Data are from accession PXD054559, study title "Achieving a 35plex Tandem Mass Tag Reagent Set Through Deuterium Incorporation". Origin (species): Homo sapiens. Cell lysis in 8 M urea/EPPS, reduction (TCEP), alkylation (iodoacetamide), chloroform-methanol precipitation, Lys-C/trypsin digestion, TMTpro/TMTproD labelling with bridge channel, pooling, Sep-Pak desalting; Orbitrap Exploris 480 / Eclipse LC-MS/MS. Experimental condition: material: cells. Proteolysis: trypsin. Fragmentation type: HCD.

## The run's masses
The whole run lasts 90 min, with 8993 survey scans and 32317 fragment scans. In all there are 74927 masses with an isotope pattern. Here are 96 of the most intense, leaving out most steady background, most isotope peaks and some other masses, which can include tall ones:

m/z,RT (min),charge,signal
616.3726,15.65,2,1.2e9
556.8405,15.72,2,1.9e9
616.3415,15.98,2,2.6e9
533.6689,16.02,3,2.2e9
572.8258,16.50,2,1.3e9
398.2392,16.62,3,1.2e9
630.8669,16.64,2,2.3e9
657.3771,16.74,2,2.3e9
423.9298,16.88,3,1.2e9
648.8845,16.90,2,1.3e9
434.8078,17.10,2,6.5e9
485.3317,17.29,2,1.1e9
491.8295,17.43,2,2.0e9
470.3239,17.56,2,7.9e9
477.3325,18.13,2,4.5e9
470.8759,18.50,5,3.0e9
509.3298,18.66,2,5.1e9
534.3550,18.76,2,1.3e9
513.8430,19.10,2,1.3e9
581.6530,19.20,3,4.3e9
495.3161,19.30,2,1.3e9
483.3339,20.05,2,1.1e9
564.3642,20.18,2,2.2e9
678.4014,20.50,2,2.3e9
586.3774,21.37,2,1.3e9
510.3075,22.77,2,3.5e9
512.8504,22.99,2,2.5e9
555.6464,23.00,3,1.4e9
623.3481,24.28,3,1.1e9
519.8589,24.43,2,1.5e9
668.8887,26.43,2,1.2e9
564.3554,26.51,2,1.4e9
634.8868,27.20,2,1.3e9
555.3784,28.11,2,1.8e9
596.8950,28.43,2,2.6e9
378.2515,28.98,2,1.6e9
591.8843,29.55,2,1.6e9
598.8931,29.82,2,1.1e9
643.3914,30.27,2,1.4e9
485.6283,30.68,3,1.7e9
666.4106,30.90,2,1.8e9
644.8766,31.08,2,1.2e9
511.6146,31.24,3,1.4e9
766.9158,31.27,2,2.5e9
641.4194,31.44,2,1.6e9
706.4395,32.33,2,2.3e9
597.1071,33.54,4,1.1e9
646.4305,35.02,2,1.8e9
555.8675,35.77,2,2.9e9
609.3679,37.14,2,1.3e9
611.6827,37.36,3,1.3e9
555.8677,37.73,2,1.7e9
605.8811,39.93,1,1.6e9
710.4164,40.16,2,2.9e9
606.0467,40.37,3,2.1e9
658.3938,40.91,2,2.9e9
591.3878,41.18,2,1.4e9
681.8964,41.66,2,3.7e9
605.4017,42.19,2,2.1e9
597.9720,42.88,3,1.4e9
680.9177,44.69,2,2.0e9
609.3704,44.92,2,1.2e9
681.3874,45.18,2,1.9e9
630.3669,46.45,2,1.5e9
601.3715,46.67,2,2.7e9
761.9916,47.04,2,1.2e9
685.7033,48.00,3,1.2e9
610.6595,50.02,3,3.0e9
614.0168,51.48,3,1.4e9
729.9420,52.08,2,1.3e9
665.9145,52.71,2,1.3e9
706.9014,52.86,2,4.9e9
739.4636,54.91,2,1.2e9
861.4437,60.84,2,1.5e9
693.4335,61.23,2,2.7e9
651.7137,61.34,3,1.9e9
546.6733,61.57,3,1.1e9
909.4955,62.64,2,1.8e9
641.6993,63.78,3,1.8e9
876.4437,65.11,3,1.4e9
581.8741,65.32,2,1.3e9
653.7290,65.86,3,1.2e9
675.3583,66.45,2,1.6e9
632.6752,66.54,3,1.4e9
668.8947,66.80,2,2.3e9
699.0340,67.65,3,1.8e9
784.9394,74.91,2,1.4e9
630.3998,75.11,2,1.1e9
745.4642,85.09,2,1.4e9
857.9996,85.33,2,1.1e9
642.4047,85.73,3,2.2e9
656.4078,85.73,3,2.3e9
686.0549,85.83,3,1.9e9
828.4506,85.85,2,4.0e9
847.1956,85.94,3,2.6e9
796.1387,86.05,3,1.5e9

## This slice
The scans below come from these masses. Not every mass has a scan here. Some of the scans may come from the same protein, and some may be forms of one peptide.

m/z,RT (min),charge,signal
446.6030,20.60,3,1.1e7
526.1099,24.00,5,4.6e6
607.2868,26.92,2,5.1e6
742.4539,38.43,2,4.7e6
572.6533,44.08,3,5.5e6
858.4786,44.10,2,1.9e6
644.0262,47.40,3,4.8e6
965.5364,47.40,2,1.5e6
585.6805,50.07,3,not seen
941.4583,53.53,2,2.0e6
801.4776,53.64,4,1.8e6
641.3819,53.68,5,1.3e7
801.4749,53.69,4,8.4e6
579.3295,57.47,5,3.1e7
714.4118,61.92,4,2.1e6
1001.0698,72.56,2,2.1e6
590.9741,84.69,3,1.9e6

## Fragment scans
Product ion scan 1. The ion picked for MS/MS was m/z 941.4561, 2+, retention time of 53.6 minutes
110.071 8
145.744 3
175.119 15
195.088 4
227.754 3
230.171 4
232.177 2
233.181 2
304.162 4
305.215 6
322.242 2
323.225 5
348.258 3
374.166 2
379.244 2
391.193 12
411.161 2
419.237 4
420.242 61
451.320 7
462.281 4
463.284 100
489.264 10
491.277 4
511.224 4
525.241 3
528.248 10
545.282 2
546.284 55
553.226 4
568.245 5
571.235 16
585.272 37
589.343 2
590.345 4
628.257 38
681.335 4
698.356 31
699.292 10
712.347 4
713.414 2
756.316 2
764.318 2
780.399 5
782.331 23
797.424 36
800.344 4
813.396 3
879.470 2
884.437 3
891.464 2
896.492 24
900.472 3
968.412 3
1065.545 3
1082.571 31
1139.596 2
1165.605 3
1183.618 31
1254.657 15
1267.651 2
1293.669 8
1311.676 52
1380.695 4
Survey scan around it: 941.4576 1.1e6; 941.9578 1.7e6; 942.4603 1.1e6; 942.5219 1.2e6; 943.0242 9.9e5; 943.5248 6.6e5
Possible peptides:
1. [TMTpro]-DC[Trioxidation]GATWVVLGHSER	strong
Source protein: Triosephosphate isomerase (TPI1, P60174)
Peak identities:
110.071  H immonium
175.119  y(1)
195.088  internal GH
304.162  y(2)
305.215  cleaved tag
374.166  y(3)-NH3
391.193  y(3)
411.161  internal GHSE
420.242  b(1)
511.224  y(4)-NH3
528.248  y(4)
553.226  b(2)-H2O
568.245  y(5)-NH3
571.235  b(2)
585.272  y(5)
628.257  b(3)
681.335  y(6)-NH3
698.356  y(6)
699.292  b(4)
780.399  y(7)-NH3
782.331  b(5)-H2O
797.424  y(7)
800.344  b(5)
879.470  y(8)-NH3
896.492  y(8)
968.412  b(6)-H2O
1065.545  y(9)-NH3
1082.571  y(9)
1165.605  y(10)-H2O
1183.618  y(10)
1254.657  y(11)
1293.669  y(12)-H2O
1311.676  y(12)

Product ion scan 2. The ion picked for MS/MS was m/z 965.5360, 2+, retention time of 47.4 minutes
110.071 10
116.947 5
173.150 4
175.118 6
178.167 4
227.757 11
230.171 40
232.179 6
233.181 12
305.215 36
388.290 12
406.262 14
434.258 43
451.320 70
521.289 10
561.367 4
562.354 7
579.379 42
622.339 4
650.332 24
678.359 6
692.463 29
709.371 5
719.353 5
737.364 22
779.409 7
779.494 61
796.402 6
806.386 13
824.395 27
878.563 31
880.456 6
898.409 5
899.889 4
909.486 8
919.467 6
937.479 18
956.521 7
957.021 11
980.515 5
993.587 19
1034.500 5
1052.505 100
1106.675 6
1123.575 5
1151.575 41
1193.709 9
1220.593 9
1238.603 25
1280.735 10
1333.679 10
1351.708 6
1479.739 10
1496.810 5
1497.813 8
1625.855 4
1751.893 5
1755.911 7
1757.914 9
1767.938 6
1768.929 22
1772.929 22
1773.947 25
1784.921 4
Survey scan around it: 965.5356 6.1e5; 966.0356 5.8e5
Possible peptides:
1. [TMTpro]-ESESSLDVSLQK[TMTpro]	very strong
Source protein: Centrosomal P4.1-associated protein (CPAP, Q9HC77)
Peak identities:
305.215  cleaved tag
406.262  a(1)
434.258  b(1)
451.320  y(1)
521.289  b(2)
561.367  y(2)-H2O
562.354  y(2)-NH3
579.379  y(2)
622.339  a(3)
650.332  b(3)
692.463  y(3)
709.371  a(4)
719.353  b(4)-H2O
737.364  b(4)
779.494  y(4)
796.402  a(5)
806.386  b(5)-H2O
824.395  b(5)
878.563  y(5)
909.486  a(6)
919.467  b(6)-H2O
937.479  b(6)
956.521  precursor-H2O^2
957.021  precursor-NH3^2
993.587  y(6)
1034.500  b(7)-H2O
1052.505  b(7)
1106.675  y(7)
1123.575  a(8)
1151.575  b(8)
1193.709  y(8)
1220.593  b(9)-H2O
1238.603  b(9)
1280.735  y(9)
1333.679  b(10)-H2O
1479.739  b(11)
1496.810  y(11)
1497.813  y(11)+i

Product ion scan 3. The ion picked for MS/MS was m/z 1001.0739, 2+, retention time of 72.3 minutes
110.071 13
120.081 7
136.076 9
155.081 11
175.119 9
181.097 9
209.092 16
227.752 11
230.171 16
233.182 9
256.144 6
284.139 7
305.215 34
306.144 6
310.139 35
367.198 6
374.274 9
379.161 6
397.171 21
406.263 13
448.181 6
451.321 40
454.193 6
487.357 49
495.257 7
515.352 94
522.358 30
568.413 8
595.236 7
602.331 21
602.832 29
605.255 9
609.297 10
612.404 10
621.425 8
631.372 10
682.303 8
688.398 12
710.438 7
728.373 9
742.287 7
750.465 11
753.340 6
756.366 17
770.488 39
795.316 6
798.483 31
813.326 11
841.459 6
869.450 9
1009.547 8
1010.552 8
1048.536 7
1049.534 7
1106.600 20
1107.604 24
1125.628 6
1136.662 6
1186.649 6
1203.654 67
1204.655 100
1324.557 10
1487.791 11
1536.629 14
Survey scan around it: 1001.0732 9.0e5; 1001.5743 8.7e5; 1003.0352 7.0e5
Possible peptides:
1. [TMTpro]-PLPWPPGSDEVAK[TMTpro]	very strong
Source protein: Protein PRRC2A (PRRC2A, P48634)
Peak identities:
305.215  cleaved tag
374.274  a(1)
451.321  y(1)
454.193  internal PPGSD
487.357  a(2)
515.352  b(2)
522.358  y(2)
602.331  y(9)^2
602.832  y(9)^2+i
612.404  b(3)
621.425  y(3)
750.465  y(4)
770.488  a(4)
798.483  b(4)
1009.547  y(7)
1010.552  y(7)+i
1106.600  y(8)
1107.604  y(8)+i
1203.654  y(9)

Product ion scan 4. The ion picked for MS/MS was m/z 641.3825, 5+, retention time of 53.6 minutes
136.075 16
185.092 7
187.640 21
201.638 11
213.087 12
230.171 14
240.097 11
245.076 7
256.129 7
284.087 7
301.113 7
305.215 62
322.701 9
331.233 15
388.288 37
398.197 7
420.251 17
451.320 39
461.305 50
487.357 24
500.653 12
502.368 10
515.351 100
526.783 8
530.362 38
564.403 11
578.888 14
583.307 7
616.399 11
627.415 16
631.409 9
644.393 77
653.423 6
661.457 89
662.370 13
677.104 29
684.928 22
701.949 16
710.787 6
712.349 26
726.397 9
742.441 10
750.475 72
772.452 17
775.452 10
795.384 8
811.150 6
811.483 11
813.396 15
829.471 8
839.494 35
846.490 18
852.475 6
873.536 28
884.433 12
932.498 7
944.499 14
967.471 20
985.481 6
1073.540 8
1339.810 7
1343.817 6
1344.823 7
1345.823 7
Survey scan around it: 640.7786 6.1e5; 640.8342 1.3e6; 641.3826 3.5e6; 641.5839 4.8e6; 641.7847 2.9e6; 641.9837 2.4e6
Possible peptides:
1. [TMTpro]-PLEQGDETPK[TMTpro]PPK[TMTpro]PDPLK[TMTpro]	very strong
Source protein: Protein PRRC2A (PRRC2A, P48634)
Peak identities:
185.092  internal PD-CO
213.087  internal PD
245.076  internal DE
301.113  internal QGD
305.215  cleaved tag
331.233  y(3)^2
451.320  y(1)
487.357  a(2)
500.653  y(8)^3
502.368  internal PK[TMTpro]-CO
515.351  b(2)
530.362  internal PK[TMTpro]
564.403  y(2)
616.399  a(3)
627.415  internal PK[TMTpro]P
631.409  internal TPK[TMTpro]
644.393  b(3)
653.423  y(6)^2
661.457  y(3)
677.104  y(10)^3
701.949  y(7)^2
710.787  y(11)^3
742.441  internal PK[TMTpro]PD
750.475  y(8)^2
772.452  b(4)
811.150  y(14)^3
811.483  y(14)^3+i
829.471  b(5)
839.494  internal PPK[TMTpro]PD
852.475  b(10)^2
873.536  y(5)
944.499  b(6)
1073.540  b(7)

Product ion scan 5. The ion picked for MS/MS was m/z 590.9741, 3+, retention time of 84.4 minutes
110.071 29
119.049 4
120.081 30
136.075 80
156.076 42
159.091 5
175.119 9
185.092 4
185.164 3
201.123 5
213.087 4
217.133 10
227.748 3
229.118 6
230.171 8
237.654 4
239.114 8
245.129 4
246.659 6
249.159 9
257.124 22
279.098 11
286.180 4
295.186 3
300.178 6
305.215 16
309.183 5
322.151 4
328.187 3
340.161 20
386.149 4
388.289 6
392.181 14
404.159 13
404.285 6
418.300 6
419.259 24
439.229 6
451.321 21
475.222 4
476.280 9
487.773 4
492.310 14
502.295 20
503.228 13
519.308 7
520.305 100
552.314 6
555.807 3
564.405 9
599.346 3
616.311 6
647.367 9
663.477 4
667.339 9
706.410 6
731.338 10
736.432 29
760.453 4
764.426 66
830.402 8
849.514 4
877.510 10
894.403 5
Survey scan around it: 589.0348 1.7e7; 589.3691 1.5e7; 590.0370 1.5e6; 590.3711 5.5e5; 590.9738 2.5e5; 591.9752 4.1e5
Possible peptides:
1. [TMTpro]-NTPFLYDLVM[Oxidation]TH	very strong
Source protein: Histone-binding protein RBBP4 (RBBP4, Q09028) (or a close relative)
Peak identities:
110.071  H immonium
120.081  F immonium
136.075  Y immonium
156.076  y(1)
201.123  internal DL-CO
217.133  internal PF-CO
229.118  internal DL
239.114  y(2)-H2O
245.129  internal PF
257.124  y(2)
279.098  internal YD
305.215  cleaved tag
328.187  internal DLV
340.161  y(3)-CH4SO
386.149  y(3)-H2O
392.181  internal LYD
404.159  y(3)
419.259  b(1)
439.229  y(4)-CH4SO
475.222  internal DLVM[Oxidation]
492.310  a(2)
502.295  b(2)-H2O
503.228  y(4)
520.305  b(2)
552.314  y(5)-CH4SO
599.346  b(3)-H2O
616.311  y(5)
667.339  y(6)-CH4SO
731.338  y(6)
736.432  a(4)
764.426  b(4)
830.402  y(7)-CH4SO
849.514  a(5)
877.510  b(5)
894.403  y(7)

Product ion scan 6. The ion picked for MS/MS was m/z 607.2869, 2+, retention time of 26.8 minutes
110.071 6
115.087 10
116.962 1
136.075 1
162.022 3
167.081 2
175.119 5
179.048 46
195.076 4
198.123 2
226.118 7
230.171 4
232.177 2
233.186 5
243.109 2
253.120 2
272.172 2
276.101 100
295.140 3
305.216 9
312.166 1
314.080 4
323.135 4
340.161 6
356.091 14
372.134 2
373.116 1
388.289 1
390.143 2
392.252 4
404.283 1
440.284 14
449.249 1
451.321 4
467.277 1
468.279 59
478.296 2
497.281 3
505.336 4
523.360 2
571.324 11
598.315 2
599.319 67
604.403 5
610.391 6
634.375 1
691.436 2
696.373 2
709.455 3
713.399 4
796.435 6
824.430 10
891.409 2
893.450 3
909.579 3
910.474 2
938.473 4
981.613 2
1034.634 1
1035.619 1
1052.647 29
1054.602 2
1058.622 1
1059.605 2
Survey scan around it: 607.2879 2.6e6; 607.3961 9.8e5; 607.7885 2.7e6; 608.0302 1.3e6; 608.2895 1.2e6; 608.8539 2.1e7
Possible peptides:
1. [TMTpro]-YMPQNPC[Carbamidomethyl]	very strong
Source protein: Histone-binding protein RBBP4 (RBBP4, Q09028)
Peak identities:
136.075  Y immonium
179.048  y(1)
198.123  internal PQ-CO
226.118  internal PQ
243.109  internal QN
276.101  y(2)
305.216  cleaved tag
340.161  internal PQN
372.134  y(3)-H2O
373.116  y(3)-NH3
390.143  y(3)
440.284  a(1)
468.279  b(1)
571.324  a(2)
599.319  b(2)
696.373  b(3)
796.435  a(4)
824.430  b(4)
910.474  a(5)
938.473  b(5)

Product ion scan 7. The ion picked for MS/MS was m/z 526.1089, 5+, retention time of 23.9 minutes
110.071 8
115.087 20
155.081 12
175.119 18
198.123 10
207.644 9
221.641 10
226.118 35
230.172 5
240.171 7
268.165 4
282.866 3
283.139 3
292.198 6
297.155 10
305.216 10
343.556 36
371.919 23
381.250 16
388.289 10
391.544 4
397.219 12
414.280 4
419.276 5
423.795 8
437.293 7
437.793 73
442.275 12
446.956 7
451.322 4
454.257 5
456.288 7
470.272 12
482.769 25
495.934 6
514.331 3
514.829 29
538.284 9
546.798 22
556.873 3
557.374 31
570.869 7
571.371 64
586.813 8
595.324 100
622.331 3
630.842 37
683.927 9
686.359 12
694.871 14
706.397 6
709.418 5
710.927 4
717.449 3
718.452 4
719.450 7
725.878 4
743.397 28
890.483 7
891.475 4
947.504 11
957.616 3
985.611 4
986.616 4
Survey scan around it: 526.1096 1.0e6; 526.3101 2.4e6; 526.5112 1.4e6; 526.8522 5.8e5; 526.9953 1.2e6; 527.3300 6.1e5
Possible peptides:
1. [TMTpro]-HK[TMTpro]PGLPQAPQGPSPRPPTR	very strong
Source protein: Protein PRRC2A (PRRC2A, P48634)
Peak identities:
110.071  H immonium
155.081  internal PG
175.119  y(1)
198.123  internal PQ-CO
221.641  b(1)^2
226.118  internal PQ
268.165  internal PGL
283.139  internal PQG
292.198  b(2)^3
297.155  internal PQA
305.216  cleaved tag
343.556  b(4)^3
381.250  b(5)^3
397.219  y(11)^3
414.280  a(1)
437.793  b(2)^2
442.275  b(1)
454.257  y(8)^2
456.288  b(7)^3
470.272  y(4)
482.769  y(9)^2
495.934  y(14)^3
514.829  b(4)^2
538.284  y(10)-NH3^2
546.798  y(10)^2
571.371  b(5)^2
586.813  y(11)-NH3^2
595.324  y(11)^2
622.331  y(12)-NH3^2
630.842  y(12)^2
683.927  b(7)^2
686.359  y(13)-NH3^2
694.871  y(13)^2
706.397  y(6)-NH3
710.927  b(8)-NH3^2
719.450  b(8)^2
743.397  y(14)^2
890.483  y(8)-NH3
947.504  y(9)-NH3

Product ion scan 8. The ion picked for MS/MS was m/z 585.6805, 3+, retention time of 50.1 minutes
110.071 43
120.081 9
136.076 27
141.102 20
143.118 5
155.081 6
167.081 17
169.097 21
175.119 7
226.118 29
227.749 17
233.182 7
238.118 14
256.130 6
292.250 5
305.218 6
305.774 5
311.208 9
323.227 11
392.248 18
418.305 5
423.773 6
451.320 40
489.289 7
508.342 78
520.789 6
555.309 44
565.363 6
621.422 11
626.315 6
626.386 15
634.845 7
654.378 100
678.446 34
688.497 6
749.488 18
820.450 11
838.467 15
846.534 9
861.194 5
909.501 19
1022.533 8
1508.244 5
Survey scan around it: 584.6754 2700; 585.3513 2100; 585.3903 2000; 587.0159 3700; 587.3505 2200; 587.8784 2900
Possible peptides:
1. [TMTpro]-SYVPSAPAGLGK[TMTpro]	very strong
Source protein: GRAM domain-containing protein 4 (GRAMD4, Q6IC98)
Peak identities:
136.076  Y immonium
141.102  internal AP-CO
169.097  internal AP
226.118  internal PAG
238.118  internal PSA-H2O
256.130  internal PSA
392.248  b(1)
423.773  y(6)^2
451.320  y(1)
508.342  y(2)
555.309  b(2)
621.422  y(3)
626.386  a(3)
654.378  b(3)
678.446  y(4)
749.488  y(5)
820.450  b(5)-H2O
838.467  b(5)
846.534  y(6)
909.501  b(6)

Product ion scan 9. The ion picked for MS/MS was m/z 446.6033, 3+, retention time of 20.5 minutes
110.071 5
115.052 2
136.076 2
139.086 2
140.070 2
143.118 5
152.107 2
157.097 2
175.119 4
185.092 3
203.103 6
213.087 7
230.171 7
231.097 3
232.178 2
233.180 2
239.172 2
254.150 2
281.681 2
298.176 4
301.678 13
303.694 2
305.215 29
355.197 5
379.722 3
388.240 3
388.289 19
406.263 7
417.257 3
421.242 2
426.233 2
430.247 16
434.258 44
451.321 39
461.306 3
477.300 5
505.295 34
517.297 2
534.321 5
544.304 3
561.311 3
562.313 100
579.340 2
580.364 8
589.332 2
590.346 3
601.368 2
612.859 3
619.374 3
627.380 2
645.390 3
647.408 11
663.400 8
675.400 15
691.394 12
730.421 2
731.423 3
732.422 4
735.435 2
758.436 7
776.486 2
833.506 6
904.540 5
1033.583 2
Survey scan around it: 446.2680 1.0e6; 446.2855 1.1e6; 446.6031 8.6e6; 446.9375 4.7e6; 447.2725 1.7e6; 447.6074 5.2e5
Possible peptides:
1. [TMTpro]-EAGIT[Dehydrated]EK[TMTpro]	strong
Source protein: Triosephosphate isomerase (TPI1, P60174)
Peak identities:
185.092  internal T[Dehydrated]E-CO
213.087  internal T[Dehydrated]E
254.150  internal GIT[Dehydrated]
281.681  y(2)-H2O^2
305.215  cleaved tag
406.263  a(1)
417.257  y(5)^2
434.258  b(1)
451.321  y(1)
477.300  a(2)
505.295  b(2)
534.321  a(3)
544.304  b(3)-H2O
562.313  b(3)
580.364  y(2)
645.390  y(3)-H2O
647.408  a(4)
663.400  y(3)
675.400  b(4)
758.436  b(5)
776.486  y(4)
833.506  y(5)
904.540  y(6)

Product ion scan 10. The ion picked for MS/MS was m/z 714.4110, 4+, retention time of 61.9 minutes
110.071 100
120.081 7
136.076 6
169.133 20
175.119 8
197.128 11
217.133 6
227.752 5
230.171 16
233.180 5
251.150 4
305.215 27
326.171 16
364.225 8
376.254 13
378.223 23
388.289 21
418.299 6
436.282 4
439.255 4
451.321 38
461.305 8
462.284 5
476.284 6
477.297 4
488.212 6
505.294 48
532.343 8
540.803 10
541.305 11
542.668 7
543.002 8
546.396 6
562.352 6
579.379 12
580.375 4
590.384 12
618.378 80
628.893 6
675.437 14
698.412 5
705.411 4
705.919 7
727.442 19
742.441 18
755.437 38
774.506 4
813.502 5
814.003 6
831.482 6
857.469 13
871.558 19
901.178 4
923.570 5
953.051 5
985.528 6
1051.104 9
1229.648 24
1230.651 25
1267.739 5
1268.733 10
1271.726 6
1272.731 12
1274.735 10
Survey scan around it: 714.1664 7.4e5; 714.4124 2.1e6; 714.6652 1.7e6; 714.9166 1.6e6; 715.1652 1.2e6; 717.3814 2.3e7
Possible peptides:
1. [TMTpro]-AELHPVELK[TMTpro]PFQDYQK[TMTpro]	very strong
Source protein: Protein PRRC2A (PRRC2A, P48634)
Peak identities:
110.071  H immonium
120.081  F immonium
136.076  Y immonium
169.133  internal PV-CO
197.128  internal PV
251.150  internal LH
305.215  cleaved tag
326.171  internal PVE
376.254  b(1)
378.223  b(4)^2
439.255  internal PVEL
451.321  y(1)
476.284  b(6)^2
477.297  a(2)
488.212  internal PFQD
505.294  b(2)
540.803  b(7)^2
541.305  b(7)^2+i
542.668  b(9)^3
543.002  b(9)^3+i
546.396  internal LK[TMTpro]
562.352  y(2)-NH3
579.379  y(2)
590.384  a(3)
618.378  b(3)
675.437  internal ELK[TMTpro]
727.442  a(4)
742.441  y(3)
755.437  b(4)
774.506  internal VELK[TMTpro]
813.502  b(9)^2
814.003  b(9)^2+i
831.482  y(8)^2
857.469  y(4)
871.558  internal PVELK[TMTpro]
985.528  y(5)
1229.648  y(7)
1230.651  y(7)+i

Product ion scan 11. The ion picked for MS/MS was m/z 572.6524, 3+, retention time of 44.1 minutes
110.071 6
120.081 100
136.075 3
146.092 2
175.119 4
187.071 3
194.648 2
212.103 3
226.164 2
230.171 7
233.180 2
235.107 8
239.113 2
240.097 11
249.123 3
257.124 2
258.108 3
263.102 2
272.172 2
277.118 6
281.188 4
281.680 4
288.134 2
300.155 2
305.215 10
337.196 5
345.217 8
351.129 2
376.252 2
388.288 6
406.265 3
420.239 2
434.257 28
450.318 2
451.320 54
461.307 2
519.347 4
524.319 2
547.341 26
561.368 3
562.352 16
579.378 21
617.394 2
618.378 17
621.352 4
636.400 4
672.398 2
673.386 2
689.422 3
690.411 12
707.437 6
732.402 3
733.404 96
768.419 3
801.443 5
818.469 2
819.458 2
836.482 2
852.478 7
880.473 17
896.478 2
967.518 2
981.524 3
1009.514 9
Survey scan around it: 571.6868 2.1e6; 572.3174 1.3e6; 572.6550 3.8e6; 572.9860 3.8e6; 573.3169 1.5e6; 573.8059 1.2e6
Possible peptides:
1. [TMTpro]-EIADFEQQK[TMTpro]	very strong
Source protein: Centrosomal P4.1-associated protein (CPAP, Q9HC77)
Peak identities:
120.081  F immonium
187.071  internal AD
226.164  y(1)^2
235.107  internal DF-CO
240.097  internal EQ-H2O
249.123  internal FE-CO
257.124  internal QQ
258.108  internal EQ
263.102  internal DF
277.118  internal FE
281.680  y(2)-NH3^2
300.155  internal IAD
305.215  cleaved tag
406.265  a(1)
434.257  b(1)
451.320  y(1)
519.347  a(2)
547.341  b(2)
561.368  y(2)-H2O
562.352  y(2)-NH3
579.378  y(2)
618.378  b(3)
689.422  y(3)-H2O
690.411  y(3)-NH3
707.437  y(3)
733.404  b(4)
818.469  y(4)-H2O
819.458  y(4)-NH3
836.482  y(4)
852.478  a(5)
880.473  b(5)
981.524  a(6)
1009.514  b(6)

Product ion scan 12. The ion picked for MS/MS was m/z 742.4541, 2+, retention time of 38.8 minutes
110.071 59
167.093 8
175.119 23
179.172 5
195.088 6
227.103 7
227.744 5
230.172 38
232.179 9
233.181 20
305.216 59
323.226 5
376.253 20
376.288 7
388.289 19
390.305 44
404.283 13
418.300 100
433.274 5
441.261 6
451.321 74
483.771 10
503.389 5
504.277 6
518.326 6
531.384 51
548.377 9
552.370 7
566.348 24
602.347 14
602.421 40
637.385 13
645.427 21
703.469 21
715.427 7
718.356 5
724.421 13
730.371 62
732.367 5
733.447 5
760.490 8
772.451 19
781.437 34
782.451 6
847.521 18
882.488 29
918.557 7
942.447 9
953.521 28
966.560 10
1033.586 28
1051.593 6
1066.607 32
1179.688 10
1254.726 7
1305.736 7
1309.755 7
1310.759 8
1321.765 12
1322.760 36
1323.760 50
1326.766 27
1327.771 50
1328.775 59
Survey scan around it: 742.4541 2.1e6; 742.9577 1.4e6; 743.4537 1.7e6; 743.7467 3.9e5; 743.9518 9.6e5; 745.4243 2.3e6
Possible peptides:
1. [TMTpro]-ILATGSADK[TMTpro]	very strong
Source protein: Histone-binding protein RBBP4 (RBBP4, Q09028) (or a close relative)
Peak identities:
305.216  cleaved tag
390.305  a(1)
418.300  b(1)
451.321  y(1)
503.389  a(2)
531.384  b(2)
566.348  y(2)
602.421  b(3)
637.385  y(3)
703.469  b(4)
724.421  y(4)
733.447  precursor-H2O^2
760.490  b(5)
781.437  y(5)
847.521  b(6)
882.488  y(6)
918.557  b(7)
953.521  y(7)
1033.586  b(8)
1066.607  y(8)

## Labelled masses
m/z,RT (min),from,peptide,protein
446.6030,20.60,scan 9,[TMTpro]-EAGIT[Dehydrated]EK[TMTpro],TPI1
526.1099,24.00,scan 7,[TMTpro]-HK[TMTpro]PGLPQAPQGPSPRPPTR,PRRC2A
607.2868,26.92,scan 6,[TMTpro]-YMPQNPC[Carbamidomethyl],RBBP4
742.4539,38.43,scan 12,[TMTpro]-ILATGSADK[TMTpro],RBBP4 (or a close relative)
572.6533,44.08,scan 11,[TMTpro]-EIADFEQQK[TMTpro],CPAP
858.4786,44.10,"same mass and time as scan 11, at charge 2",[TMTpro]-EIADFEQQK[TMTpro],CPAP
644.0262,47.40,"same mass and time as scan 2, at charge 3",[TMTpro]-ESESSLDVSLQK[TMTpro],CPAP
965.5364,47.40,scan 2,[TMTpro]-ESESSLDVSLQK[TMTpro],CPAP
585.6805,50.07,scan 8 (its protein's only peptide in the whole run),[TMTpro]-SYVPSAPAGLGK[TMTpro],GRAMD4 (rests on one peptide)
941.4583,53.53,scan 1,[TMTpro]-DC[Trioxidation]GATWVVLGHSER,TPI1
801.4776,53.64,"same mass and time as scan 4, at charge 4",[TMTpro]-PLEQGDETPK[TMTpro]PPK[TMTpro]PDPLK[TMTpro],PRRC2A
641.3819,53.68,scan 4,[TMTpro]-PLEQGDETPK[TMTpro]PPK[TMTpro]PDPLK[TMTpro],PRRC2A
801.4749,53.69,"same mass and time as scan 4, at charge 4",[TMTpro]-PLEQGDETPK[TMTpro]PPK[TMTpro]PDPLK[TMTpro],PRRC2A
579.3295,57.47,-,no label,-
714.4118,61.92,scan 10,[TMTpro]-AELHPVELK[TMTpro]PFQDYQK[TMTpro],PRRC2A
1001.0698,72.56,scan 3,[TMTpro]-PLPWPPGSDEVAK[TMTpro],PRRC2A
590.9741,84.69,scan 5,[TMTpro]-NTPFLYDLVM[Oxidation]TH,RBBP4 (or a close relative)

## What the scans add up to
- Scans 1 and 9: 2 peptides of Triosephosphate isomerase (TPI1, P60174). These scans cover residues 86-99 and 136-142 of its 249 residues.
- Scans 2 and 11: 2 peptides of Centrosomal P4.1-associated protein (CPAP, Q9HC77). These scans cover residues 548-559 and 944-952 of its 1338 residues.
- Scans 3, 4, 7 and 10: 4 peptides of Protein PRRC2A (PRRC2A, P48634). These scans cover residues 863-875, 968-985, 1499-1517 and 2048-2063 of its 2157 residues.
- Scans 5, 6 and 12: 3 peptides of Histone-binding protein RBBP4 (RBBP4, Q09028). These scans cover residues 27-38, 132-138 and 288-296 of its 425 residues. 2 of the peptides could also come from a close relative.